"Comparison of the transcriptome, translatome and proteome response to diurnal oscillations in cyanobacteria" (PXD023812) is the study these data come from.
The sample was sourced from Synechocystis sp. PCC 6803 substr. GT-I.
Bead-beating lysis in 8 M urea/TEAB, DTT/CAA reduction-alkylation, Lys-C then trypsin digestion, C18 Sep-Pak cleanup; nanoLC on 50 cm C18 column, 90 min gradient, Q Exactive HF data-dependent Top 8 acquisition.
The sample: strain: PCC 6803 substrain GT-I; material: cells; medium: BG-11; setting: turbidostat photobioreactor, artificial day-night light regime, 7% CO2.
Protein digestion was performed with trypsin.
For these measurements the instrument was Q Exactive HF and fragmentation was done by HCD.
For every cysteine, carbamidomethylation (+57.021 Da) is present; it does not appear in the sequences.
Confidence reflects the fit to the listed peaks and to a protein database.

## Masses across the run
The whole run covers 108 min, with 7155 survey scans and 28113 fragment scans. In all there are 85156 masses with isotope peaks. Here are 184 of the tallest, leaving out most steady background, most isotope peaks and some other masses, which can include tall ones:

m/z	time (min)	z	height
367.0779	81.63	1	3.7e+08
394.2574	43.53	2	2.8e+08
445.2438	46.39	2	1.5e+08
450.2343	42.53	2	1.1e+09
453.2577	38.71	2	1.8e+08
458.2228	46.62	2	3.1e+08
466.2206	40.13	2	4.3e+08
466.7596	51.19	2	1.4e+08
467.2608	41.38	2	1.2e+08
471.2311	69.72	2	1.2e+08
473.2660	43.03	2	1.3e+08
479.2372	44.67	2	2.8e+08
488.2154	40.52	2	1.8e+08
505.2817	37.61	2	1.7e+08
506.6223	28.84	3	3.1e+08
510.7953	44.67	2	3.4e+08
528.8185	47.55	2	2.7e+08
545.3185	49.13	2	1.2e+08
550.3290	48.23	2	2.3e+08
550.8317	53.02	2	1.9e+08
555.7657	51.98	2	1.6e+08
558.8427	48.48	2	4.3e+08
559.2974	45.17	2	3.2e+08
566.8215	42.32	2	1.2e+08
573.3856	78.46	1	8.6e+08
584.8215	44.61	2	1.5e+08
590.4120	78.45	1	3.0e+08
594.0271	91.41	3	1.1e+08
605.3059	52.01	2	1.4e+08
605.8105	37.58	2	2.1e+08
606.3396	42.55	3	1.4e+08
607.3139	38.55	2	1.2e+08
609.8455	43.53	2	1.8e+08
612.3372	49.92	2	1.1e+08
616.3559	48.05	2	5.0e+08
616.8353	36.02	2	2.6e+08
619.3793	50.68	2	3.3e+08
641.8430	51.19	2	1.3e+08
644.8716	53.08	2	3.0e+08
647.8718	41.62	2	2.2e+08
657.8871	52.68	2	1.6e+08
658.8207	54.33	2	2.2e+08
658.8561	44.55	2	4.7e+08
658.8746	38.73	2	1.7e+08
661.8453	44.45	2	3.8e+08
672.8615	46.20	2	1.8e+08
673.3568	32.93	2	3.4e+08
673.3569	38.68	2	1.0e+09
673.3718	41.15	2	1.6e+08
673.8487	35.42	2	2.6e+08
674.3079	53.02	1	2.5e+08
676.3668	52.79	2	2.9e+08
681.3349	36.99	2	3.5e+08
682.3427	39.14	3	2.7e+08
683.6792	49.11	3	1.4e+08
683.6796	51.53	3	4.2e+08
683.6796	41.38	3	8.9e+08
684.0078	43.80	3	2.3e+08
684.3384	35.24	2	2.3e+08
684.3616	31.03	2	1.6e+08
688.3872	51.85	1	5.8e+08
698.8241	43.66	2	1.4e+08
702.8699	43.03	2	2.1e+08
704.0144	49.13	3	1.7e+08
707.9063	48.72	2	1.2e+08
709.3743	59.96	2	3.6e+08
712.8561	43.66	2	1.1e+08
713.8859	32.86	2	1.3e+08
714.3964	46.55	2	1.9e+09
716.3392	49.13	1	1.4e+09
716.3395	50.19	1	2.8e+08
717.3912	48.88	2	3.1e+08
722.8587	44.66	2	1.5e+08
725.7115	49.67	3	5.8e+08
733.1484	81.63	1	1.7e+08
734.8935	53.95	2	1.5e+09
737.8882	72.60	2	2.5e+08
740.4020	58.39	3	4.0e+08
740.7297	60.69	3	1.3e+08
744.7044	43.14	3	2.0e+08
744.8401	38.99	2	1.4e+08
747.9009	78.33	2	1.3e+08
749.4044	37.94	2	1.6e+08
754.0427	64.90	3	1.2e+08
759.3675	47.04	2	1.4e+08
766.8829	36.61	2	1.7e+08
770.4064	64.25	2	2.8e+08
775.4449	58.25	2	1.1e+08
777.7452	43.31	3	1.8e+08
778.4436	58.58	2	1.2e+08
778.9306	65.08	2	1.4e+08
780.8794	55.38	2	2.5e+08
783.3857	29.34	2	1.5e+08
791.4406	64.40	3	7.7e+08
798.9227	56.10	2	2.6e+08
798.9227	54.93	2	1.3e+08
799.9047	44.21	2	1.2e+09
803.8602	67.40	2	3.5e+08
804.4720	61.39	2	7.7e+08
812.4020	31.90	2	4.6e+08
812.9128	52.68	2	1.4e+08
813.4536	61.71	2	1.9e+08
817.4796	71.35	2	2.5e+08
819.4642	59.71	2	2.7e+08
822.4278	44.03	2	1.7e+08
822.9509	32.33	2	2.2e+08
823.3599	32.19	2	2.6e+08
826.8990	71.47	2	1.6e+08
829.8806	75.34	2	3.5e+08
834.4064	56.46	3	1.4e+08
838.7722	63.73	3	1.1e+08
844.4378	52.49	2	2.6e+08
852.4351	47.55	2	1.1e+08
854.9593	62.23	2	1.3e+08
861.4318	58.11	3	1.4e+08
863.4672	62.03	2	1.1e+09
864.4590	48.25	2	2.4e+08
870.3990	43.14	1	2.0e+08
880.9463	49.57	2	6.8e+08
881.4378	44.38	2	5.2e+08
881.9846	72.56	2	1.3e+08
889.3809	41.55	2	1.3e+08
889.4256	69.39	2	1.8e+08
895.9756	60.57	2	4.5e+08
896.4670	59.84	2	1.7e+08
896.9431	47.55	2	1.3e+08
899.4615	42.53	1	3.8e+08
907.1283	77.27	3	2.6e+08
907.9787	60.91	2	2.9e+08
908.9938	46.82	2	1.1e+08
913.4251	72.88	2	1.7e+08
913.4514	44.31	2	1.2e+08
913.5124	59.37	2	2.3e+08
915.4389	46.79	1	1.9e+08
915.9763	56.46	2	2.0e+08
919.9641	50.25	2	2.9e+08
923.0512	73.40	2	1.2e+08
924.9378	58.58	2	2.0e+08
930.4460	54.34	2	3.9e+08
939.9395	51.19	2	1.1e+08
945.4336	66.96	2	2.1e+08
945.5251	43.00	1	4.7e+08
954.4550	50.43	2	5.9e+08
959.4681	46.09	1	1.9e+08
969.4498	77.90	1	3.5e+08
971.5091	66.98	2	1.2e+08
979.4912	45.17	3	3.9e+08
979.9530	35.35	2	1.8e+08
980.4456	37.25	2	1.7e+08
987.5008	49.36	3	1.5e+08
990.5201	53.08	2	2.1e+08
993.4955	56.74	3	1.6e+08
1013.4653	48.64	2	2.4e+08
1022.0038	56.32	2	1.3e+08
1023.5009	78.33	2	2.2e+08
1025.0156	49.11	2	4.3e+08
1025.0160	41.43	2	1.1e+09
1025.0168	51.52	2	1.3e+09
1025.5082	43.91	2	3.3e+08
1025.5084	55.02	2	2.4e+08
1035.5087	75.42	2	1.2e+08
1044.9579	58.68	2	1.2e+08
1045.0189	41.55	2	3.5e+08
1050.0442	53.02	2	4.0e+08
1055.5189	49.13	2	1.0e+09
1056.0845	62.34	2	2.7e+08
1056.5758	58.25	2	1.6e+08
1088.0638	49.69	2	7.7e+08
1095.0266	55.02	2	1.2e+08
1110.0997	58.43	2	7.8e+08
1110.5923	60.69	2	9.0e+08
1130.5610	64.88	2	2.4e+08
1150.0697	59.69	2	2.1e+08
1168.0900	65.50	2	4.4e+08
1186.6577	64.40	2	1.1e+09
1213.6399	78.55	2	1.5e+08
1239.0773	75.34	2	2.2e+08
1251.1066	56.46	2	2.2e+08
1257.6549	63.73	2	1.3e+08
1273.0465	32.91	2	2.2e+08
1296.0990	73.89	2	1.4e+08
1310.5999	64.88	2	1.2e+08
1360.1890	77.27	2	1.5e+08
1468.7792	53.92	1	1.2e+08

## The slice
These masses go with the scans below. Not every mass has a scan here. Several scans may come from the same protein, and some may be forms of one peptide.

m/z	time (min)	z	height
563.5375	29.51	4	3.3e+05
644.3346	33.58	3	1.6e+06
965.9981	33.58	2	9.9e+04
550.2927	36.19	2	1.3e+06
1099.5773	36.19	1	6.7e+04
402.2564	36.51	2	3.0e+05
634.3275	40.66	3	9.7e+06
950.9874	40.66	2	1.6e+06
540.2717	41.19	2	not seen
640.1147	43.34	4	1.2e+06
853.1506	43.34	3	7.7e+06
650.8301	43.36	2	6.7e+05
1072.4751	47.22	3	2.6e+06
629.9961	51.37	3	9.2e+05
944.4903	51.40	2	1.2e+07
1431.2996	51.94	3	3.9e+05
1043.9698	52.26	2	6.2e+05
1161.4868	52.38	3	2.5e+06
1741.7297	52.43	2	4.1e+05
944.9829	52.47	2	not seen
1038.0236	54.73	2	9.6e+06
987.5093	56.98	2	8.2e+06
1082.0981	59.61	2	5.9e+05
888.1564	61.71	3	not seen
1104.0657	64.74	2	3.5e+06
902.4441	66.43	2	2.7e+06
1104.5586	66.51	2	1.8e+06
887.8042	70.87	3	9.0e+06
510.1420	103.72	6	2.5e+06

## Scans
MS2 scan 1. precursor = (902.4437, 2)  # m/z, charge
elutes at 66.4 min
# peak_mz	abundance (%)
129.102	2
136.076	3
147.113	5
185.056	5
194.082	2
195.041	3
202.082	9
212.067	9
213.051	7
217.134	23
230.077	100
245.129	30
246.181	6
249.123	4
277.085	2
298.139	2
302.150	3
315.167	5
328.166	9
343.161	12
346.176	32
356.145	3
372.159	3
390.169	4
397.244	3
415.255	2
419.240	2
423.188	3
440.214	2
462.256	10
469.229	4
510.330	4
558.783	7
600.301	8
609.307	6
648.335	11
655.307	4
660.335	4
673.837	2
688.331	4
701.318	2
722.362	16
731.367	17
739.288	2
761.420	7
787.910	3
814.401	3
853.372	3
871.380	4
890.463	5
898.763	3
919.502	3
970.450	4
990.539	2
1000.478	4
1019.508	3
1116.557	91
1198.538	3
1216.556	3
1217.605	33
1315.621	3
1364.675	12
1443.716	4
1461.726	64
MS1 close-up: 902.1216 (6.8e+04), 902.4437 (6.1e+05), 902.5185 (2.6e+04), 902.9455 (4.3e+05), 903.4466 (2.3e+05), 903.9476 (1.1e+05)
Peak labels: 147.113 y1 +K | 246.181 y2 +V | 462.256 y4 +SE | 648.335 y5 +W | 761.420 y6 +L | 890.463 y7 +E | 1019.508 y8 +E | 1116.557 y9 +P | 558.783 y9++ | 1217.605 y10 +T | 609.307 y10++ | 1364.675 y11 +F | 1461.726 y12 +P | 731.367 y12++ | 787.910 y13++ +L | 230.077 b2 +DN | 343.161 b3 +L | 440.214 b4 +P | 688.331 b6 +FT | 129.102 y1-H2O | 600.301 y10-H2O++ | 673.837 y11-H2O++ | 1443.716 y12-H2O | 722.362 y12-H2O++ | 212.067 b2-H2O | 213.051 b2-NH3 | 423.188 b4-NH3 | 202.082 a2 | 315.167 a3 | 660.335 a6 | 217.134 internal-PF-CO | 245.129 internal-PF | 249.123 internal-FT | 328.166 internal-PFT-H2O | 346.176 internal-PFT | 356.145 internal-PEE | 469.229 internal-PEEL | 655.307 internal-PEELW | 701.318 internal-PFTPEE
Best hit: DNLPFTPEELWSEVK (99%)

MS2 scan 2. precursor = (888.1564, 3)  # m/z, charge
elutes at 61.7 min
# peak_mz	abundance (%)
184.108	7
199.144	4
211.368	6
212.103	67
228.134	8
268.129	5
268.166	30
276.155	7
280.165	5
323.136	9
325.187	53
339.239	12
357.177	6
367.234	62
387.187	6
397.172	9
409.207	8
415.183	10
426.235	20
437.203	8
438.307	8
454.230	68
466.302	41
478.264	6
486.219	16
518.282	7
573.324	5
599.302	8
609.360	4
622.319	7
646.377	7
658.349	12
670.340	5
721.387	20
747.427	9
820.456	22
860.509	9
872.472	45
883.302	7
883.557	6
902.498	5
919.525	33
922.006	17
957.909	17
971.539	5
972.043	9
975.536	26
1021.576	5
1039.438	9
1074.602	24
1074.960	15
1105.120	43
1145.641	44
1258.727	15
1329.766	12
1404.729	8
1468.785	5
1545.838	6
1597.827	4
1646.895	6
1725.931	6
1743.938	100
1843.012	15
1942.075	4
Peak labels: 276.155 y2 +EK | 518.282 y4 +LE | 646.377 y5 +K | 747.427 y6 +T | 860.509 y7 +L | 975.536 y8 +D | 1074.602 y9 +V | 1145.641 y10 +A | 573.324 y10++ | 1258.727 y11 +I | 1329.766 y12 +A | 1545.838 y14 +SE | 1646.895 y15 +T | 1743.938 y16 +P | 872.472 y16++ | 1843.012 y17 +V | 922.006 y17++ | 1942.075 y18 +V | 971.539 y18++ | 1105.120 y21++ +PAV | 212.103 b2 +PN | 325.187 b3 +L | 454.230 b4 +E | 622.319 b6 +PA | 721.387 b7 +V | 820.456 b8 +V | 919.525 b9 +V | 1404.729 b14 | 387.187 y3-H2O | 1725.931 y16-H2O | 437.203 b4-NH3 | 902.498 b9-NH3 | 184.108 a2 | 426.235 a4 | 199.144 internal-VV | 228.134 internal-NL | 268.166 internal-PAV | 357.177 internal-NLE | 367.234 internal-PAVV | 415.183 internal-PTSE | 466.302 internal-PAVVV | 486.219 internal-PTSEA | 599.302 internal-PTSEAI | 972.043 y18++ isotope
Best hit: PNLEPAVVVPTSEAIAVDLTKLEEK (99%)

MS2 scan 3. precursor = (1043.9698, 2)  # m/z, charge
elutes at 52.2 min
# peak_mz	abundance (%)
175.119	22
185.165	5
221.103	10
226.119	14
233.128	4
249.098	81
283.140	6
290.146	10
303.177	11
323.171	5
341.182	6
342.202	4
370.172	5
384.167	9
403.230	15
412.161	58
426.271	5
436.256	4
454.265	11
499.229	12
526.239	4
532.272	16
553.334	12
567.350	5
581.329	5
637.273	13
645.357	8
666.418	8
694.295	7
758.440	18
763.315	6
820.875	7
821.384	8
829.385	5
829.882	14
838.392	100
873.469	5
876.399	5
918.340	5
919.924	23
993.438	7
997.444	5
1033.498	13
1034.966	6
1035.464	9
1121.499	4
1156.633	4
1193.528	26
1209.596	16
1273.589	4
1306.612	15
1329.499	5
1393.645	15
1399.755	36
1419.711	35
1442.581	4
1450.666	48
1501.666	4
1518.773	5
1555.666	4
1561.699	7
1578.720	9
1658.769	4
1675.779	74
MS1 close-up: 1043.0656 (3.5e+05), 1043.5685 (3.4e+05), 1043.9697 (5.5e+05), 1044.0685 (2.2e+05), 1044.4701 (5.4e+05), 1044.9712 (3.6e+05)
Peak labels: 175.119 y1 +R | 290.146 y2 +D | 403.230 y3 +I | 532.272 y4 +E | 645.357 y5 +L | 758.440 y6 +L | 873.469 y7 +D | 1033.498 y8 +C | 1193.528 y9 +C | 1306.612 y10 +L | 1393.645 y11 +S | 1450.666 y12 +G | 1578.720 y13 +Q | 1675.779 y14 +P | 838.392 y14++ | 919.924 y15++ +Y | 249.098 b2 +(pyro)-QH | 412.161 b3 +Y | 637.273 b5 +PQ | 694.295 b6 +G | 1329.499 b11 | 1442.581 b12 +L | 1555.666 b13 +L | 1561.699 y13-NH3 | 829.385 y14-H2O++ | 829.882 y14-NH3++ | 763.315 b7-H2O | 876.399 b8-H2O | 221.103 a2 | 384.167 a3 | 1034.966 precursor-H2O++ | 1035.464 precursor-NH3++ | 226.119 internal-PQ | 283.140 internal-PQG | 342.202 internal-DLL | 370.172 internal-PQGS | 526.239 internal-HYPQ
Best hit: (pyro)-QHYPQGSLCCDLLEIDR (99%)
Further peaks fit a co-eluting peptide: IPGSVLVPLPDIEEGHGIDK (2+, m/z 1043.06): 454.265 b5 | 567.350 b6 | 666.418 b7 | 1419.711 y13 | 1518.773 y14

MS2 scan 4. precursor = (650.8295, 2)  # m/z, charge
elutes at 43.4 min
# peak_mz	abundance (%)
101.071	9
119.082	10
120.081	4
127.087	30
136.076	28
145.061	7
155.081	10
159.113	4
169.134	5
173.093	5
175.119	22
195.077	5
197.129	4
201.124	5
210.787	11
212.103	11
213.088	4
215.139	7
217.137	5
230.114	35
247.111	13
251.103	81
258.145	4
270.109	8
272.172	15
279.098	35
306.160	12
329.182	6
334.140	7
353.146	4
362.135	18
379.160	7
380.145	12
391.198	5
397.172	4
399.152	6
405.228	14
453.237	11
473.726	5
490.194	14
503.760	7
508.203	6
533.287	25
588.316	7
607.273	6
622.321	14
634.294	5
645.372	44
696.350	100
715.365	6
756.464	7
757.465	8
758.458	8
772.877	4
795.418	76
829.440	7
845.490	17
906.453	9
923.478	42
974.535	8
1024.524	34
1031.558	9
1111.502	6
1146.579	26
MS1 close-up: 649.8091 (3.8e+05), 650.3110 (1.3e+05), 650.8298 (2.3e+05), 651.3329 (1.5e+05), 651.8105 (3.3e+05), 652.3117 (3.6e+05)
Peak labels: 175.119 y1 +R | 272.172 y2 +P | 645.372 y5 +PYI | 758.458 y6 +L | 845.490 y7 +S | 974.535 y8 +E | 1031.558 y9 +G | 1146.579 y10 +N(deam) | 622.321 y11++ +P | 155.081 b2 +GP | 270.109 b3 +N(deam) | 127.087 a2 | 399.152 internal-PN(deam)GE | 136.076 imm Y
Best hit: GPN(deam)GESLPYIPR (99%)

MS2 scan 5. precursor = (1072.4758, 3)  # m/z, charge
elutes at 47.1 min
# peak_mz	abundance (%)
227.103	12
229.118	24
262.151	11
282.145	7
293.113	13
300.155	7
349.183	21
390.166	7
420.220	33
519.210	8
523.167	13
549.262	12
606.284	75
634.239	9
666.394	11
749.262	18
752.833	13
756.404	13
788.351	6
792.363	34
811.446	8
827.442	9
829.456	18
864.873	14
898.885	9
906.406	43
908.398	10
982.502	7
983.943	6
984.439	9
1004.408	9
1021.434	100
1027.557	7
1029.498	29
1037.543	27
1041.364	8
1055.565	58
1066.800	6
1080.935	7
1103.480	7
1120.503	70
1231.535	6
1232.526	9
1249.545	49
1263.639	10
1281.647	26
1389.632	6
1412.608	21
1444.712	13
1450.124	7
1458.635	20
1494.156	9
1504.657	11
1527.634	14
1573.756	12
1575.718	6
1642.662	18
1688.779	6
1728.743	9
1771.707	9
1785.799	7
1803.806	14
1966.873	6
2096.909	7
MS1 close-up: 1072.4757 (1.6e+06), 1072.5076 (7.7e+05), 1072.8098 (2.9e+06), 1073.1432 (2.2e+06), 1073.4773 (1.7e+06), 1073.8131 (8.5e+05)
Peak labels: 262.151 y2 +SR | 349.183 y3 +S | 420.220 y4 +A | 549.262 y5 +E | 606.284 y6 +G | 792.363 y7 +W | 906.406 y8 +N | 1021.434 y9 +D | 1120.503 y10 +V | 1249.545 y11 +E | 1412.608 y12 +Y | 1527.634 y13 +D | 1642.662 y14 +D | 1771.707 y15 +E | 1080.935 y18++ +PEY | 1458.635 y24++ | 1494.156 y25++ +A | 229.118 b2 +EV | 300.155 b3 +A | 666.394 b6 +PLR | 829.456 b7 +Y | 1281.647 b11 | 1444.712 b12 +Y | 1573.756 b13 +E | 1688.779 b14 +D | 1803.806 b15 +D | 1966.873 b16 +Y | 983.943 b16++ | 1004.408 y9-NH3 | 1103.480 y10-NH3 | 1231.535 y11-H2O | 1232.526 y11-NH3 | 1450.124 y24-NH3++ | 282.145 b3-H2O | 811.446 b7-H2O | 1037.543 b9-H2O | 1263.639 b11-H2O | 1785.799 b15-H2O | 1066.800 precursor-NH3+++ | 227.103 internal-PE | 293.113 internal-EY | 390.166 internal-YPE | 519.210 internal-EPEY | 523.167 internal-YEDD | 634.239 internal-PEYED | 749.262 internal-PEYEDD | 756.404 internal-PLRYPE | 984.439 b16++ isotope
Best hit: EVAPLRYPEPEYEDDYEVDNWGEASSR (99%)

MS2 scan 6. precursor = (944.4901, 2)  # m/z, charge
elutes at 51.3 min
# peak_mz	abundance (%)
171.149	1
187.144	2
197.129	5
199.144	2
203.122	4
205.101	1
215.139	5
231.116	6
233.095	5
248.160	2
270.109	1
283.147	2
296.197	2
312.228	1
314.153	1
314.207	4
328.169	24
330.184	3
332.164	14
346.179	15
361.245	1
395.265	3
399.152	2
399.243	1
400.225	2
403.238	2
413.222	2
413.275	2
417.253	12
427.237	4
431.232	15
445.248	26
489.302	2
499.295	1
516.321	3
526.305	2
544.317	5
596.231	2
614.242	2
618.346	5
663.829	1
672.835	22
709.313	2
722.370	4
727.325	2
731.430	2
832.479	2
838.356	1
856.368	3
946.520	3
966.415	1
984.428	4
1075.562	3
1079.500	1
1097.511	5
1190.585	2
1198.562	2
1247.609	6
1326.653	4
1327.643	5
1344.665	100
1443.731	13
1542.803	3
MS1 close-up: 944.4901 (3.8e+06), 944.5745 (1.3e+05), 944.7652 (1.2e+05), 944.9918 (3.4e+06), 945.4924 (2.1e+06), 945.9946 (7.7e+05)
Peak labels: 248.160 y2 +TK | 361.245 y3 +L | 489.302 y4 +Q | 618.346 y5 +E | 731.430 y6 +I | 832.479 y7 +T | 946.520 y8 +N | 1075.562 y9 +E | 1190.585 y10 +D | 1247.609 y11 +G | 1344.665 y12 +P | 672.835 y12++ | 1443.731 y13 +V | 722.370 y13++ | 1542.803 y14 +V | 215.139 b2 +IT | 346.179 b3 +M | 445.248 b4 +V | 544.317 b5 +V | 1326.653 y12-H2O | 1327.643 y12-NH3 | 663.829 y12-H2O++ | 197.129 b2-H2O | 328.169 b3-H2O | 427.237 b4-H2O | 526.305 b5-H2O | 187.144 a2 | 417.253 a4 | 516.321 a5 | 171.149 internal-VV-CO | 199.144 internal-VV | 203.122 internal-MV-CO | 205.101 internal-TM-CO | 231.116 internal-MV | 233.095 internal-TM | 270.109 internal-PGD | 296.197 internal-VVP | 314.153 internal-TMV-H2O | 330.184 internal-MVV | 332.164 internal-TMV | 399.152 internal-PGDE | 431.232 internal-TMVV | 614.242 internal-PGDENT
Best hit: ITMVVPGDENTIEQLTK (99%)

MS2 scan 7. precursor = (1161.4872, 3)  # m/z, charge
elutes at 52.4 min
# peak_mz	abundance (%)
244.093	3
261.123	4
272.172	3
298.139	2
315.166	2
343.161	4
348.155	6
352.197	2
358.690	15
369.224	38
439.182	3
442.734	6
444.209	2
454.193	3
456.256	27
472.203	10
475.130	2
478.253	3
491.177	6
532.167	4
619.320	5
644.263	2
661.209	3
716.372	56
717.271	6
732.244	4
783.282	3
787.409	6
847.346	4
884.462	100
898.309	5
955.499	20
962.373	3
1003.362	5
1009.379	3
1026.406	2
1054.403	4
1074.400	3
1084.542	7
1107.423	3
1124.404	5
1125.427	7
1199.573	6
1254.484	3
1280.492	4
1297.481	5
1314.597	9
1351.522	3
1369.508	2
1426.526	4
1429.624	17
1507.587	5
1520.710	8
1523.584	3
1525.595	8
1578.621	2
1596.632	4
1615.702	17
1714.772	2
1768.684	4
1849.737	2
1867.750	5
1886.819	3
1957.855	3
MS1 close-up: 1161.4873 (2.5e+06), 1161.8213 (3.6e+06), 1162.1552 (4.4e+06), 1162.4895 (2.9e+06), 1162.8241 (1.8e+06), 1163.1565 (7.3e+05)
Peak labels: 272.172 y2 +PR | 369.224 y3 +P | 456.256 y4 +S | 619.320 y5 +Y | 716.372 y6 +P | 358.690 y6++ | 787.409 y7 +A | 884.462 y8 +P | 442.734 y8++ | 955.499 y9 +A | 478.253 y9++ | 1084.542 y10 +E | 1199.573 y11 +D | 1314.597 y12 +D | 1429.624 y13 +D | 1615.702 y14 +W | 1714.772 y15 +V | 1886.819 y17 +GD | 1957.855 y18 +A | 343.161 b4 | 472.203 b5 +E | 847.346 b8 +PDY | 962.373 b9 +D | 1125.427 b10 +Y | 1254.484 b11 +E | 1369.508 b12 +D | 1426.526 b13 +G | 1525.595 b14 +V | 1596.632 b15 +A | 1768.684 b17 +GD | 1867.750 b18 +V | 352.197 y3-NH3 | 454.193 b5-H2O | 1107.423 b10-H2O | 1507.587 b14-H2O | 1578.621 b15-H2O | 1849.737 b18-H2O | 315.166 a4 | 444.209 a5 | 244.093 internal-AGD | 261.123 internal-PY | 298.139 internal-APE | 348.155 internal-PYS | 439.182 internal-PEPD | 475.130 internal-DDDE | 491.177 internal-PDYD | 532.167 internal-WDDD | 717.271 internal-PEPDYD | 783.282 internal-PDYDYE
Best hit: SSAPEPDYDYEDGVAGDVWDDDEAPAPYSPPR (99%)

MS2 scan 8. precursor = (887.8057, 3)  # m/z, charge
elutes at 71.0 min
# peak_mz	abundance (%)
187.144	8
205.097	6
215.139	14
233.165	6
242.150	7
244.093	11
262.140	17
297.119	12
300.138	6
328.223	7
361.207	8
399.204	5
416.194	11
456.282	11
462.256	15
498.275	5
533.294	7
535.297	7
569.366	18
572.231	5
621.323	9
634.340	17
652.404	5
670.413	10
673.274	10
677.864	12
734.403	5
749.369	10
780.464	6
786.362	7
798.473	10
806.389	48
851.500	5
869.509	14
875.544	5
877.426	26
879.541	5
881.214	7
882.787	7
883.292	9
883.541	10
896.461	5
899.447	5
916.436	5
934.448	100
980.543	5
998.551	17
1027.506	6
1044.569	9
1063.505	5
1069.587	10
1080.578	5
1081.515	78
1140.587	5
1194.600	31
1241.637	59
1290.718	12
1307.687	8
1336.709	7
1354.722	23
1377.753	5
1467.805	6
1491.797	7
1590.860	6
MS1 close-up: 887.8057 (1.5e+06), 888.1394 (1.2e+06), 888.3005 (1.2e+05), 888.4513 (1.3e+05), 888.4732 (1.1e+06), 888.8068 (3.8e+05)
Peak labels: 262.140 y2 +DK | 361.207 y3 +V | 462.256 y4 +T | 533.294 y5 +A | 634.340 y6 +T | 749.369 y7 +D | 806.389 y8 +G | 877.426 y9 +A | 934.448 y10 +G | 1081.515 y11 +F | 1194.600 y12 +L | 1307.687 y13 +L | 215.139 b2 +TL | 328.223 b3 +L | 456.282 b4 +Q | 569.366 b5 +L | 670.413 b6 +T | 798.473 b7 +Q | 869.509 b8 +A | 998.551 b9 +E | 1069.587 b10 +A | 1241.637 b12 +GD | 1354.722 b13 +L | 1467.805 b14 +L | 916.436 y10-H2O | 1063.505 y11-H2O | 652.404 b6-H2O | 780.464 b7-H2O | 851.500 b8-H2O | 980.543 b9-H2O | 1336.709 b13-H2O | 187.144 a2 | 205.097 internal-FG | 242.150 internal-LQ | 244.093 internal-AGD
Best hit: TLLQLTQAEAGDLLLFGAGDTATVDK (99%)

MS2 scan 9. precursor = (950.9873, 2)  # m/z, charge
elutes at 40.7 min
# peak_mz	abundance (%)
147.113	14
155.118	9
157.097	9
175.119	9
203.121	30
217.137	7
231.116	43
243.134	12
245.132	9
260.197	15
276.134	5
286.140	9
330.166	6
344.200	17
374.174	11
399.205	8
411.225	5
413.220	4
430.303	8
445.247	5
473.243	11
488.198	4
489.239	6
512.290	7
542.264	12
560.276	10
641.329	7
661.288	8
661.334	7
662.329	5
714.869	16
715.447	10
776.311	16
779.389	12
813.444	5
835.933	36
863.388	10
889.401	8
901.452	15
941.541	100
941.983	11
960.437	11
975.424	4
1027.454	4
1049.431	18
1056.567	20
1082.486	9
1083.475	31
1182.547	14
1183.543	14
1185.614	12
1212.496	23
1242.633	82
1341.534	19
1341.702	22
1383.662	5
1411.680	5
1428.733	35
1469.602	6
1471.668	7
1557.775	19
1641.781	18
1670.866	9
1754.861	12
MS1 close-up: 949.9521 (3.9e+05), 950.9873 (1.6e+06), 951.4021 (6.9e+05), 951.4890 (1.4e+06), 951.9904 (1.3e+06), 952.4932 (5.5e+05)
Peak labels: 147.113 y1 +K | 260.197 y2 +L | 430.303 y4 +GL | 715.447 y6 +RE | 941.541 y8 +PE | 1056.567 y9 +D | 1185.614 y10 +E | 1242.633 y11 +G | 1341.702 y12 +V | 1428.733 y13 +S | 714.869 y13++ | 1557.775 y14 +E | 779.389 y14++ | 1670.866 y15 +L | 835.933 y15++ | 901.452 y16++ +M | 231.116 b2 +VM | 344.200 b3 +L | 473.243 b4 +E | 560.276 b5 +S | 960.437 b9 | 1471.668 b13 | 1641.781 b15 +GL | 1754.861 b16 +L | 542.264 b5-H2O | 641.329 b6-H2O | 203.121 a2 | 445.247 a4 | 941.983 precursor-H2O++ | 217.137 internal-ML-CO | 243.134 internal-LE | 245.132 internal-ML | 330.166 internal-LES | 374.174 internal-MLE
Best hit: VMLESVGEDPEREGLLK (99%)
Further peaks fit a co-eluting peptide: GVEFQEYCIDGDNEAR (2+, m/z 951.40): 157.097 b2 | 175.119 y1 | 286.140 b3 | 489.239 y4 | 661.288 y6 | 889.401 y8 | 1049.431 y9 | 1212.496 y10 | 1341.534 y11 | 1469.602 y12

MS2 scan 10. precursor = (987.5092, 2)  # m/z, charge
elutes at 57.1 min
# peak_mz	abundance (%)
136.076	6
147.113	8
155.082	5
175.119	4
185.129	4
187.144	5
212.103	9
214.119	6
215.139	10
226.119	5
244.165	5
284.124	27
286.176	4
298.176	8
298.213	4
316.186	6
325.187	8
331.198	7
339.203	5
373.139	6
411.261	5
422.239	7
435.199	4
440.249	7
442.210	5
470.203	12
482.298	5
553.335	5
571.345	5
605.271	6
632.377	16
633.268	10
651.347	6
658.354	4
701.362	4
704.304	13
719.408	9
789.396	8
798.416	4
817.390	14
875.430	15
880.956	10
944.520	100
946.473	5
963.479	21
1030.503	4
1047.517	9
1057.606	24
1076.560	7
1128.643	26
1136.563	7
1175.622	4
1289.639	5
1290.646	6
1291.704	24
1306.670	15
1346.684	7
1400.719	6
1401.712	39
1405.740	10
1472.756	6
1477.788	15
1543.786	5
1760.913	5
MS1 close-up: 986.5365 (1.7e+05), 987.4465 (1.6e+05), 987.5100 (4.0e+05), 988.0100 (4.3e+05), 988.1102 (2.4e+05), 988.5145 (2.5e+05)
Peak labels: 147.113 y1 +K | 632.377 y5 | 719.408 y6 +S | 944.520 y8 +PQ | 1057.606 y9 +L | 1128.643 y10 +A | 1291.704 y11 +Y | 1477.788 y12 +W | 1760.913 y15 +PGE | 880.956 y15++ | 214.119 b2 +VN | 1030.503 b9 | 284.124 internal-PGE | 339.203 internal-LPQ | 470.203 internal-PGEW | 633.268 internal-PGEWY | 651.347 internal-PQSPQL | 704.304 internal-PGEWYA | 136.076 imm Y
Best hit: VNPGEWYALPQSPQLFK (99%)

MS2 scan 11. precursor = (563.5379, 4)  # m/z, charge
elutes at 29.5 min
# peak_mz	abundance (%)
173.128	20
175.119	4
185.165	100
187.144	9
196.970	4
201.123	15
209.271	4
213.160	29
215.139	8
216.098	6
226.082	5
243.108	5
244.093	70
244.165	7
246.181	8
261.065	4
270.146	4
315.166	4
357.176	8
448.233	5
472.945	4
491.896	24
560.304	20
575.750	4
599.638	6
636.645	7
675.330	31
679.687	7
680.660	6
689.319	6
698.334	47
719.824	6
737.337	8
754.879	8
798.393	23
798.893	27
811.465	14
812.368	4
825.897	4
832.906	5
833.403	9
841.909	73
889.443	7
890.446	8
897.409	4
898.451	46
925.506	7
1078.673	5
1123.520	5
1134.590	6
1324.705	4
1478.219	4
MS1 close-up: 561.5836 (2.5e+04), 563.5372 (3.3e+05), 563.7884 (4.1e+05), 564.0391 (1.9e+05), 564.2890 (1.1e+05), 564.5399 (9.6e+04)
Peak labels: 246.181 y2 +VK | 560.304 y5 +GQE | 675.330 y6 +N(deam) | 698.334 y12++ | 754.879 y13++ +L | 798.393 y14++ +S | 841.909 y15++ +S | 898.451 y16++ +L | 213.160 b2 +LV | 832.906 y15-H2O++ | 833.403 y15-NH3++ | 889.443 y16-H2O++ | 185.165 a2 | 173.128 internal-LS-CO | 201.123 internal-LS | 216.098 internal-NT | 244.093 internal-N(deam)Q | 357.176 internal-N(deam)QL | 798.893 y14++ isotope
Best hit: LVN(deam)QLSSLPDRNTHN(deam)GQEVK (80%); or LVNQ(deam)LSSLPDRNTHN(deam)GQEVK (10%)

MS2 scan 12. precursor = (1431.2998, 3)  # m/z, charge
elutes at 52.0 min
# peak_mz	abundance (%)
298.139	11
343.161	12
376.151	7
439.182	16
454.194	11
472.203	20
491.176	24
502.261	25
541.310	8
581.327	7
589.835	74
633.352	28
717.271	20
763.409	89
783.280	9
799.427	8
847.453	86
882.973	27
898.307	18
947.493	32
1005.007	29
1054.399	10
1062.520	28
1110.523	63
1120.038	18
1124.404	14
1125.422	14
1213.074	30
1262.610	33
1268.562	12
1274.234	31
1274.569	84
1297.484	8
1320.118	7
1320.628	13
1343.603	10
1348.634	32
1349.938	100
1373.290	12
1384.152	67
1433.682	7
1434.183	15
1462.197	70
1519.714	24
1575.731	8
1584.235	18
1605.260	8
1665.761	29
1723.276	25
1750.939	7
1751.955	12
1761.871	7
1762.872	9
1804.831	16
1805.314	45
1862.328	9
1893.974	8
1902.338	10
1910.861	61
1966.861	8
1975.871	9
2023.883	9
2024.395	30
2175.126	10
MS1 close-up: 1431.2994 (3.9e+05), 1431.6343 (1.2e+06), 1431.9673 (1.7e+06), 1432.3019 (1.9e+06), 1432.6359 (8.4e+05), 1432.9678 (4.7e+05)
Against scan 7, this peptide measures about 809.44 Da heavier. Recurring here: that scan's b4 and b5. Moved by the same mass, divided by the ion's charge: scan 7's y6++ to 763.409 (y13++ here), y8++ to 847.453 (y15++ here), y9++ to 882.973 (y16++ here), y10 to 1893.974 (y17 here).
Peak labels: 502.261 y4 | 541.310 y9++ | 589.835 y10++ +P | 633.352 y11++ +S | 763.409 y13++ +PY | 847.453 y15++ +PA | 882.973 y16++ +A | 1893.974 y17 +E | 947.493 y17++ | 1005.007 y18++ +D | 1062.520 y19++ +D | 1120.038 y20++ +D | 1213.074 y21++ +W | 1262.610 y22++ +V | 1320.118 y23++ +D | 1348.634 y24++ +G | 1384.152 y25++ +A | 1433.682 y26++ +V | 1462.197 y27++ +G | 1519.714 y28++ +D | 1584.235 y29++ +E | 1665.761 y30++ +Y | 1723.276 y31++ +D | 1862.328 y33++ +DY | 1910.861 y34++ +P | 2023.883 y36++ +PE | 343.161 b4 | 472.203 b5 +E | 581.327 y10-NH3++ | 1902.338 y34-NH3++ | 1966.861 y35-NH3++ | 454.194 b5-H2O | 298.139 internal-APE | 376.151 internal-PDY | 439.182 internal-PEPD | 491.176 internal-PDYD | 717.271 internal-PEPDYD | 783.280 internal-PDYDYE | 1320.628 y23++ isotope | 1434.183 y26++ isotope | 2024.395 y36++ isotope
Best hit: SSAPEPDYDYEDGVAGDVWDDDEAPAPYSPPRVNIPETR (99%)

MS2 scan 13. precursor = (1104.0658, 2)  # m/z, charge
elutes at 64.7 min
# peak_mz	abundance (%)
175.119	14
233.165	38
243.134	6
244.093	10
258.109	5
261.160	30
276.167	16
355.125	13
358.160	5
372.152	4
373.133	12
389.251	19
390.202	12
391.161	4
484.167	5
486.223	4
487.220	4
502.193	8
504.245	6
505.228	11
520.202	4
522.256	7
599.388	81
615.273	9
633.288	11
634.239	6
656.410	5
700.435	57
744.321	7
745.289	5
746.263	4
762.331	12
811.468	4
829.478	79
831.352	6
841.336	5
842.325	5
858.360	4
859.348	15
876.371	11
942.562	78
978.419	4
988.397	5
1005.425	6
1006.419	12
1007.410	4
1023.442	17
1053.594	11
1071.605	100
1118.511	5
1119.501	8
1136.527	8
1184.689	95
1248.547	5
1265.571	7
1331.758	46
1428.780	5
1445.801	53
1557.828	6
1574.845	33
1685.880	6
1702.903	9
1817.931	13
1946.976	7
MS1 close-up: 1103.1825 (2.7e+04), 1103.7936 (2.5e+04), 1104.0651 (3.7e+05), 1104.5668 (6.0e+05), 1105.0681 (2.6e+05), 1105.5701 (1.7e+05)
Peak labels: 175.119 y1 +R | 276.167 y2 +T | 389.251 y3 +L | 599.388 y5 +PI | 700.435 y6 +T | 829.478 y7 +E | 942.562 y8 +I | 1071.605 y9 +E | 1184.689 y10 +L | 1331.758 y11 +F | 1445.801 y12 +N | 1574.845 y13 +E | 1702.903 y14 +Q | 1817.931 y15 +D | 1946.976 y16 +E | 261.160 b2 +FL | 390.202 b3 +E | 505.228 b4 +D | 633.288 b5 +Q | 762.331 b6 +E | 876.371 b7 +N | 1023.442 b8 +F | 1136.527 b9 +L | 1265.571 b10 +E | 811.468 y7-H2O | 1053.594 y9-H2O | 1428.780 y12-NH3 | 1557.828 y13-NH3 | 1685.880 y14-NH3 | 487.220 b4-H2O | 615.273 b5-H2O | 744.321 b6-H2O | 858.360 b7-H2O | 859.348 b7-NH3 | 1005.425 b8-H2O | 1006.419 b8-NH3 | 1118.511 b9-H2O | 1119.501 b9-NH3 | 1248.547 b10-NH3 | 233.165 a2 | 243.134 internal-LE | 244.093 internal-DQ | 258.109 internal-QE | 355.125 internal-EDQ-H2O | 358.160 internal-LED | 372.152 internal-QEN | 373.133 internal-EDQ | 391.161 internal-ENF | 486.223 internal-LEDQ | 504.245 internal-ENFL
Best hit: FLEDQENFLEIETPILTR (99%)

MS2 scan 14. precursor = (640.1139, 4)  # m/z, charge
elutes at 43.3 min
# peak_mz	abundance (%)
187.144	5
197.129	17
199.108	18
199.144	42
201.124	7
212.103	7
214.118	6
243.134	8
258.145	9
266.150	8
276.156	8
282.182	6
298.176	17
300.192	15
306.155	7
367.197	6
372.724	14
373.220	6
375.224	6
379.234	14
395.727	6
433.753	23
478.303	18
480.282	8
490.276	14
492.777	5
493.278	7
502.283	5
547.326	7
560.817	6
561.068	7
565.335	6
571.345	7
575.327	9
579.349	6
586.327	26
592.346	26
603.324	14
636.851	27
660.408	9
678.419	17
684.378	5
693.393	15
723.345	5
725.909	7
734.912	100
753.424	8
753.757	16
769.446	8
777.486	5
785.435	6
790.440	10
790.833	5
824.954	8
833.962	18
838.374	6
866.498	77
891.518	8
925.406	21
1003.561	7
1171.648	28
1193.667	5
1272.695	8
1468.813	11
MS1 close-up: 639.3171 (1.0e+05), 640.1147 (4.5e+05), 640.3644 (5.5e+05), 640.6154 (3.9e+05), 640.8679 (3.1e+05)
Peak labels: 276.156 y2 +EK | 375.224 y3 +V | 571.345 y5 +PV | 769.446 y7 +PT | 866.498 y8 +P | 433.753 y8++ | 1003.561 y9 +H | 502.283 y9++ | 1171.648 y11 +PA | 586.327 y11++ | 1272.695 y12 +T | 636.851 y12++ | 1468.813 y14 +PV | 734.912 y14++ | 490.276 y14+++ | 785.435 y15++ +T | 833.962 y16++ +P | 753.424 y22+++ | 199.144 b2 +VV | 300.192 b3 +T | 565.335 b6 +PPA | 678.419 b7 +I | 777.486 b8 +V | 258.145 y2-H2O | 493.278 y9-H2O++ | 725.909 y14-H2O++ | 824.954 y16-H2O++ | 282.182 b3-H2O | 379.234 b4-H2O | 547.326 b6-H2O | 660.408 b7-H2O | 197.129 internal-PV | 199.108 internal-TP | 201.124 internal-VT | 212.103 internal-NP | 214.118 internal-VN | 266.150 internal-PPA | 298.176 internal-VTP | 306.155 internal-PAH | 367.197 internal-TPPA | 478.303 internal-PPAIV | 592.346 internal-PPAIVN | 603.324 internal-PVTPAH | 753.757 y22+++ isotope
Best hit: VVTPPAIVNPTPVTPAHPPTPVVEK (99%)

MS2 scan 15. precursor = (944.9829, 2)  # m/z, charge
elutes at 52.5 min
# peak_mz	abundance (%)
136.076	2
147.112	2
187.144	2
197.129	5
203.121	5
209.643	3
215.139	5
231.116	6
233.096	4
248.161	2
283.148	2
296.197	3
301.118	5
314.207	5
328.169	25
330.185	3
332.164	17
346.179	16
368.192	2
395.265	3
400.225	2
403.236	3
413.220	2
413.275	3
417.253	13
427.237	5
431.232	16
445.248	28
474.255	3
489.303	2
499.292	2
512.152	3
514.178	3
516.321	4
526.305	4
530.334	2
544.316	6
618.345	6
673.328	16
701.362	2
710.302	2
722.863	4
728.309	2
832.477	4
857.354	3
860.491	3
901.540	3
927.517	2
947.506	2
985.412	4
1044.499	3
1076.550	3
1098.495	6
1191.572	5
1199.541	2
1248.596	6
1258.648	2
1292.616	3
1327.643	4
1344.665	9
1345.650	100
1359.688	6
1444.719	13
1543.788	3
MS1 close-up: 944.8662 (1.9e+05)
Against scan 6, this peptide measures about 0.99 Da heavier. Recurring here: scan 6's b2, b3, b4, b5, y2, y4, y5 and y7. Moved by the same mass: that scan's y8 to 947.506, y9 to 1076.550, y10 to 1191.572, y11 to 1248.596, y12 to 1345.650.
Peak labels: 147.112 y1 +K | 248.161 y2 +T | 489.303 y4 +QL | 618.345 y5 +E | 832.477 y7 +TI | 947.506 y8 +N(deam) | 474.255 y8++ | 1076.550 y9 +E | 1191.572 y10 +D | 1248.596 y11 +G | 1345.650 y12 +P | 673.328 y12++ | 1444.719 y13 +V | 722.863 y13++ | 1543.788 y14 +V | 215.139 b2 +IT | 346.179 b3 +M | 445.248 b4 +V | 544.316 b5 +V | 1327.643 y12-H2O | 197.129 b2-H2O | 328.169 b3-H2O | 427.237 b4-H2O | 526.305 b5-H2O | 187.144 a2 | 417.253 a4 | 516.321 a5 | 203.121 internal-MV-CO | 231.116 internal-MV | 233.096 internal-TM | 296.197 internal-VVP | 330.185 internal-MVV | 332.164 internal-TMV | 431.232 internal-TMVV | 514.178 internal-PGDEN(deam)
Best hit: ITMVVPGDEN(deam)TIEQLTK (99%)

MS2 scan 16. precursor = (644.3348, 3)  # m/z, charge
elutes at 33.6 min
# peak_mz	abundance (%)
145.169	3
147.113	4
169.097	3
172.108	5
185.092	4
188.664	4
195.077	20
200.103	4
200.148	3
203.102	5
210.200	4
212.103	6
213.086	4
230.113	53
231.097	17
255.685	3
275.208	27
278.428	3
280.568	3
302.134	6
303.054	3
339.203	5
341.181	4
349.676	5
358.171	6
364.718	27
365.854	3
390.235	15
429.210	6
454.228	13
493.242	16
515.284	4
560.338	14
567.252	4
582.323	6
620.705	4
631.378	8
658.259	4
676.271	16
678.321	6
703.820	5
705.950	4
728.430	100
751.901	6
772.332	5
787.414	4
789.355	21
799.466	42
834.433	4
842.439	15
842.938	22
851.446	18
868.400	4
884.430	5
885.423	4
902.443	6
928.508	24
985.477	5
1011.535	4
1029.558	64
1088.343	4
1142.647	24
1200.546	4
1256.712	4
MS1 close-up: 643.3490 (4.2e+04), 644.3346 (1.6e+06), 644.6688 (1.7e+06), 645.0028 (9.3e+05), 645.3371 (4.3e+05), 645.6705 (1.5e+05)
Peak labels: 147.113 y1 +K | 275.208 y2 +K | 390.235 y3 +D | 560.338 y5 +AV | 631.378 y6 +A | 728.430 y7 +P | 364.718 y7++ | 799.466 y8 +A | 928.508 y9 +E | 1029.558 y10 +T | 515.284 y10++ | 1142.647 y11 +L | 751.901 y14++ +SCL | 787.414 y15++ +A | 851.446 y16++ +Q | 230.113 b2 +TQ | 358.171 b3 +Q | 429.210 b4 +A | 676.271 b6 +SC | 789.355 b7 +L | 902.443 b8 +L | 842.439 y16-H2O++ | 842.938 y16-NH3++ | 212.103 b2-H2O | 213.086 b2-NH3 | 658.259 b6-H2O | 772.332 b7-NH3 | 884.430 b8-H2O | 985.477 b9-H2O | 169.097 internal-AP | 172.108 internal-QA-CO | 200.103 internal-QA | 203.102 internal-TE-CO | 231.097 internal-TE | 302.134 internal-TEA | 339.203 internal-PAAV | 454.228 internal-PAAVD | 582.323 internal-PAAVDK
Best hit: TQQASCLLTEAPAAVDKK (99%)

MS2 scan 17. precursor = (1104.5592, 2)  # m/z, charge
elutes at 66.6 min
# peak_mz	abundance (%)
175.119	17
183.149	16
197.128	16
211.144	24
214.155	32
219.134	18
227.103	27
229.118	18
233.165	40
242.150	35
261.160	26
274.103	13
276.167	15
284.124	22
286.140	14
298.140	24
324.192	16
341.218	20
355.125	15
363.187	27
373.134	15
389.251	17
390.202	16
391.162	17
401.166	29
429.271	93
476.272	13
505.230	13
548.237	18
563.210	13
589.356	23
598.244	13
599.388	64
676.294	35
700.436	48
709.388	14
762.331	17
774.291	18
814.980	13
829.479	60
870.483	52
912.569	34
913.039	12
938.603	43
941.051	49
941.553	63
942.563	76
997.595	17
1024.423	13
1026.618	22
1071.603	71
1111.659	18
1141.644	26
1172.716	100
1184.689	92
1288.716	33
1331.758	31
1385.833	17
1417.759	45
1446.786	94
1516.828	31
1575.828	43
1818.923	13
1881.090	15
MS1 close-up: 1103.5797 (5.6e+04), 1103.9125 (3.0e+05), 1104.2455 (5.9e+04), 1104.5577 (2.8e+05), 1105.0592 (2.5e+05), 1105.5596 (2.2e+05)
Relative to scan 13, the neutral mass is about 0.99 Da heavier. The peaks in common include that scan's y3, y5, y6, y7, y8, y9, y10 and y11. Shifted by that mass: scan 13's b8 to 1024.423, y12 to 1446.786, y13 to 1575.828, y15 to 1818.923.
Peak labels: 175.119 y1 +R | 276.167 y2 +T | 389.251 y3 +L | 599.388 y5 +PI | 700.436 y6 +T | 829.479 y7 +E | 942.563 y8 +I | 1071.603 y9 +E | 1184.689 y10 +L | 1331.758 y11 +F | 1446.786 y12 +N(deam) | 1575.828 y13 +E | 1818.923 y15 +DQ | 261.160 b2 +FL | 390.202 b3 +E | 505.230 b4 +D | 762.331 b6 +QE | 1024.423 b8 +N(deam)F | 233.165 a2 | 355.125 internal-EDQ-H2O | 373.134 internal-EDQ
Best hit: FLEDQEN(deam)FLEIETPILTR (99%)

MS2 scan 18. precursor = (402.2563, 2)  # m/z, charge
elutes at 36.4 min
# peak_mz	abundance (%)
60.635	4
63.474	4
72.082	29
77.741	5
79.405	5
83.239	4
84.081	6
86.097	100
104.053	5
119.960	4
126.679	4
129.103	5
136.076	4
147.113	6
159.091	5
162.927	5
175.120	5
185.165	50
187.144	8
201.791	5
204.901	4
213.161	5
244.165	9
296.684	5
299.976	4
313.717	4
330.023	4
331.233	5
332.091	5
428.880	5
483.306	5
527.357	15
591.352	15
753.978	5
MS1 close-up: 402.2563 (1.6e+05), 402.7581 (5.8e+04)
Peak labels: 147.113 y1 +K | 331.233 y3 +LA | 591.352 y5 +M(ox)L | 213.161 b2 +LV | 129.103 y1-H2O | 527.357 y5-CH4SO | 185.165 a2 | 72.082 imm V | 84.081 imm K-NH3 | 86.097 imm L/I | 104.053 imm M
Best hit: LVM(ox)LLAK (80%); or something unlisted (20%)

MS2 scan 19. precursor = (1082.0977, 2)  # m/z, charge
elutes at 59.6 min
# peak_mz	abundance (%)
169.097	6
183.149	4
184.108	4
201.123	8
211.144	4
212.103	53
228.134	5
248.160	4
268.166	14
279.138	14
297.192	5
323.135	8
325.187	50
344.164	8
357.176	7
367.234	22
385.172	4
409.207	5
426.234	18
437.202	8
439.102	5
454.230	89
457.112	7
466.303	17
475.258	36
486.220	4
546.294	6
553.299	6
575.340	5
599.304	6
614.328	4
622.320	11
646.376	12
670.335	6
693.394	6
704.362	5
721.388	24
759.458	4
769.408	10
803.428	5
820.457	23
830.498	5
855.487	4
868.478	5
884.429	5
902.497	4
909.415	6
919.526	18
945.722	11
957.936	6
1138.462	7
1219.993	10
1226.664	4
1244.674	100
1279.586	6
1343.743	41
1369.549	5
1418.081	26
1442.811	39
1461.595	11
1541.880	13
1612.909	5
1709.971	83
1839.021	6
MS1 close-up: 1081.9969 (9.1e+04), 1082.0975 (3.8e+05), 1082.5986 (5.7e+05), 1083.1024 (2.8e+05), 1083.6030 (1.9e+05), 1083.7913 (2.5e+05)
Relative to scan 2, the neutral mass is about 499.27 Da lighter. Shared peaks include that scan's b2, b3, b4, b6, b7, b8 and b9. Moved by the same mass: that scan's y6 to 248.160 (y2 here), y9 to 575.340 (y5 here), y10 to 646.376 (y6 here), y11 to 759.458 (y7 here), y12 to 830.498 (y8 here).
Peak labels: 248.160 y2 +TK | 575.340 y5 +VDL | 646.376 y6 +A | 759.458 y7 +I | 830.498 y8 +A | 1244.674 y12 | 1343.743 y13 +V | 1442.811 y14 +V | 1541.880 y15 +V | 1612.909 y16 +A | 1709.971 y17 +P | 855.487 y17++ | 1839.021 y18 +E | 212.103 b2 +PN | 325.187 b3 +L | 454.230 b4 +E | 622.320 b6 +PA | 721.388 b7 +V | 820.457 b8 +V | 919.526 b9 +V | 1226.664 y12-H2O | 614.328 y12-NH3++ | 437.202 b4-NH3 | 704.362 b7-NH3 | 803.428 b8-NH3 | 902.497 b9-NH3 | 184.108 a2 | 297.192 a3 | 426.234 a4 | 693.394 a7 | 169.097 internal-PA | 228.134 internal-NL | 268.166 internal-PAV | 357.176 internal-NLE | 367.234 internal-PAVV | 466.303 internal-PAVVV | 486.220 internal-PTSEA | 599.304 internal-PTSEAI
Best hit: PNLEPAVVVPTSEAIAVDLTK (99%)

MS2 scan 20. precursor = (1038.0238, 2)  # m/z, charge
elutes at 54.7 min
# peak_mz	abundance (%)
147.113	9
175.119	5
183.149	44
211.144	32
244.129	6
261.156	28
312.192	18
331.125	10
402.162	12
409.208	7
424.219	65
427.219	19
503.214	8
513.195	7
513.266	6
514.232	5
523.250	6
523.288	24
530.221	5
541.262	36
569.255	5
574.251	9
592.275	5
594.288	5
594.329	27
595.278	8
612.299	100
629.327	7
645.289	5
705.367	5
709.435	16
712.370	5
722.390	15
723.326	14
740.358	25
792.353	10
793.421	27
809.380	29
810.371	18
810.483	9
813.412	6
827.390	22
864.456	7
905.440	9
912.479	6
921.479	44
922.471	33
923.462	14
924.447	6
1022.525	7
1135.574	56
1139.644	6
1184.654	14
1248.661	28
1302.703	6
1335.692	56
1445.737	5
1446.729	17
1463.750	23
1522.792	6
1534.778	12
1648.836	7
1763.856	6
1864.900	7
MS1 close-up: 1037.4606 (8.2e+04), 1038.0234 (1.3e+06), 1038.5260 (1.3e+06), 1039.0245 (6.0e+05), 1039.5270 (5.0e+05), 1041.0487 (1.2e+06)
Peak labels: 175.119 y1 +R | 709.435 y6 | 810.483 y7 +T | 1139.644 y10 +DTI | 1302.703 y11 +Y | 1522.792 y13 +GY | 912.479 y16++ +IGM
Best hit: SYIGMGYYDTITPPVIQR isolated at M+1 (75%); or something unlisted (25%)

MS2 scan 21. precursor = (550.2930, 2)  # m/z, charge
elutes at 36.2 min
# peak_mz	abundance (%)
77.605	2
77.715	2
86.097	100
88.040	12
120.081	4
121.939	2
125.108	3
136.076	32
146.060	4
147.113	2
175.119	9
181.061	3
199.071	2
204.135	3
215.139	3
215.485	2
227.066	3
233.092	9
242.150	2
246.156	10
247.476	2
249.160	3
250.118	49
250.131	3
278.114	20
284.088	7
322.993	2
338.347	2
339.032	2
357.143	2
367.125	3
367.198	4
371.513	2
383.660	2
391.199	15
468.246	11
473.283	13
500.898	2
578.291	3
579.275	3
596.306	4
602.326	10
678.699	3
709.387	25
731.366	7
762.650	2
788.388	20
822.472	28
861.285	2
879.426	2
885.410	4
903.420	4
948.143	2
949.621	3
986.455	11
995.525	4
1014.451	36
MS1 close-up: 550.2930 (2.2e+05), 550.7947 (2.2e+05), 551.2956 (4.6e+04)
Peak labels: 147.113 y1 +K | 204.135 y2 +G | 367.198 y3 +Y | 468.246 y4 +T | 596.306 y5 +Q | 709.387 y6 +L | 822.472 y7 +L | 278.114 b2 +NY | 391.199 b3 +L | 578.291 y5-H2O | 579.275 y5-NH3 | 879.426 b7-NH3 | 250.118 a2 | 242.150 internal-LQ | 86.097 imm L/I | 136.076 imm Y
Best hit: NYLLQTYGK (99%)

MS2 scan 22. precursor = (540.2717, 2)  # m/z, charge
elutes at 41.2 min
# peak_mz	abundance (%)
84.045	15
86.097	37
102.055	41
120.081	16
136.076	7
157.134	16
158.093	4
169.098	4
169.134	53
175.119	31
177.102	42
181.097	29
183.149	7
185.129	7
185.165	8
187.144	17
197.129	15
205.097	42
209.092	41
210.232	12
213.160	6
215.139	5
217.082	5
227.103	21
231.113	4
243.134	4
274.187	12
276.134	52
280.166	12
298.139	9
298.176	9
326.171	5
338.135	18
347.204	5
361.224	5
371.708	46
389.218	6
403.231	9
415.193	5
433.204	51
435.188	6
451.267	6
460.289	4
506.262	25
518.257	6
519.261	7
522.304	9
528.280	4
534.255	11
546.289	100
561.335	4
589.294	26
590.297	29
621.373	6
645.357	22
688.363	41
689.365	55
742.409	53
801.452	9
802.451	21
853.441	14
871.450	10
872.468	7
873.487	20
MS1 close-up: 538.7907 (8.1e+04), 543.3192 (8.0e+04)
Peak labels: 175.119 y1 +R | 433.204 y3 +EE | 546.289 y4 +L | 645.357 y5 +V | 742.409 y6 +P | 371.708 y6++ | 871.450 y7 +E | 209.092 b2 +(pyro)-QP | 338.135 b3 +E | 435.188 b4 +P | 534.255 b5 +V | 158.093 y1-NH3 | 415.193 y3-H2O | 528.280 y4-H2O | 853.441 y7-H2O | 84.045 a1 | 181.097 a2 | 506.262 a5 | 169.134 internal-PV-CO | 185.165 internal-VL-CO | 197.129 internal-PV | 213.160 internal-VL | 215.139 internal-LE-CO | 227.103 internal-PE | 243.134 internal-LE | 326.171 internal-EPV | 86.097 imm L/I | 102.055 imm E
Best hit: (pyro)-QPEPVLEER (99%)
Further peaks fit a co-eluting peptide: GFAIVADEVR (2+, m/z 538.79): 205.097 b2 | 274.187 y2 | 276.134 b3 | 389.218 b4 | 403.231 y3 | 518.257 y4 | 589.294 y5 | 688.363 y6 | 801.452 y7

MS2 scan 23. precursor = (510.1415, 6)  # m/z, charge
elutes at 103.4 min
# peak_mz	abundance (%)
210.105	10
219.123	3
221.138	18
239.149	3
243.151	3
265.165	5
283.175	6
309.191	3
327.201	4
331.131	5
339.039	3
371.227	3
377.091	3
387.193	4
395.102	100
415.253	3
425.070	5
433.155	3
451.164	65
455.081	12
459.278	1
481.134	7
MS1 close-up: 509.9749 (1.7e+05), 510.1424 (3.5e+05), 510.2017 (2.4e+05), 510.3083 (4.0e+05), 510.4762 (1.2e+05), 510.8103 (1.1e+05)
Peak labels: no ion series assigned
Best hit: no reliable match

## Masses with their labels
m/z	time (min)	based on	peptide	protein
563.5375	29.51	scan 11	LVN(deam)QLSSLPDRNTHN(deam)GQEVK (site uncertain)	folE
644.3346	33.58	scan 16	TQQASCLLTEAPAAVDKK	aspS
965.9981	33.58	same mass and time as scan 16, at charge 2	TQQASCLLTEAPAAVDKK	aspS
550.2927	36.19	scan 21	NYLLQTYGK	slr1353
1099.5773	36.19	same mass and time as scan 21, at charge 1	NYLLQTYGK	slr1353
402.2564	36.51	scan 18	LVM(ox)LLAK (uncertain)	aspS, if the peptide is right
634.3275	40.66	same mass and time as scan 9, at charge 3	VMLESVGEDPEREGLLK	folE
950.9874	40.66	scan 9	VMLESVGEDPEREGLLK	folE
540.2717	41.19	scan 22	(pyro)-QPEPVLEER	Slr1220 protein (P73463)
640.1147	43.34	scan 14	VVTPPAIVNPTPVTPAHPPTPVVEK	slr1353
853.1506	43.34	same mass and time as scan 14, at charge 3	VVTPPAIVNPTPVTPAHPPTPVVEK	slr1353
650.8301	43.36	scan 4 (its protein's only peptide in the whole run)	GPN(deam)GESLPYIPR	Extracellular solute-binding protein (P73693) (rests on one peptide)
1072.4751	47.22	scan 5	EVAPLRYPEPEYEDDYEVDNWGEASSR	Slr1220 protein (P73463)
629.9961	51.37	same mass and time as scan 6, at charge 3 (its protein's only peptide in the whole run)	ITMVVPGDENTIEQLTK	ilvH (rests on one peptide)
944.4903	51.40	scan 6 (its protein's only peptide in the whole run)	ITMVVPGDENTIEQLTK	ilvH (rests on one peptide)
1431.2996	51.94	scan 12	SSAPEPDYDYEDGVAGDVWDDDEAPAPYSPPRVNIPETR	Slr1220 protein (P73463)
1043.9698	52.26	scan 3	(pyro)-QHYPQGSLCCDLLEIDR	slr1353
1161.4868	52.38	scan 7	SSAPEPDYDYEDGVAGDVWDDDEAPAPYSPPR	Slr1220 protein (P73463)
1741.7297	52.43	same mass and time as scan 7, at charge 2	SSAPEPDYDYEDGVAGDVWDDDEAPAPYSPPR	Slr1220 protein (P73463)
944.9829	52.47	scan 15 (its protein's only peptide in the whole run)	ITMVVPGDEN(deam)TIEQLTK	ilvH (rests on one peptide)
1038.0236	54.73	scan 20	SYIGMGYYDTITPPVIQR isolated at M+1 (uncertain)	gcvP, if the peptide is right
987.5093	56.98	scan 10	VNPGEWYALPQSPQLFK	aspS
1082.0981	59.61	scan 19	PNLEPAVVVPTSEAIAVDLTK	gcvP
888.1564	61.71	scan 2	PNLEPAVVVPTSEAIAVDLTKLEEK	gcvP
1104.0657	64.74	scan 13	FLEDQENFLEIETPILTR	aspS
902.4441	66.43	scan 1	DNLPFTPEELWSEVK	gcvP
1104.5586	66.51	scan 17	FLEDQEN(deam)FLEIETPILTR	aspS
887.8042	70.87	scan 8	TLLQLTQAEAGDLLLFGAGDTATVDK	aspS
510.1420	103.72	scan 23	not assigned	-

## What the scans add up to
- Scans 1, 2 and 19: 3 peptides of Glycine dehydrogenase (decarboxylating) (gcvP, P74416). These scans cover residues 2-26 and 464-478 of its 983 residues. Scan 20 may belong here too.
- Scans 3, 14 and 21: 3 peptides of Uncharacterized protein slr1353 (slr1353, P42350). These scans cover residues 12-28, 114-138 and 258-266 of its 291 residues.
- Scans 5, 7, 12 and 22: 4 peptides of Slr1220 protein (slr1220, P73463). These scans cover residues 216-224 and 242-307 of its 317 residues.
- Scans 8, 10, 13, 16 and 17: 4 peptides of Aspartate--tRNA(Asp/Asn) ligase (aspS, P73851). These scans cover residues 157-174, 189-205, 388-413 and 563-580 of its 599 residues. Scan 18 may belong here too.
- Scans 9 and 11: 2 peptides of GTP cyclohydrolase 1 (folE, Q55759). These scans cover residues 18-37 and 56-72 of its 234 residues.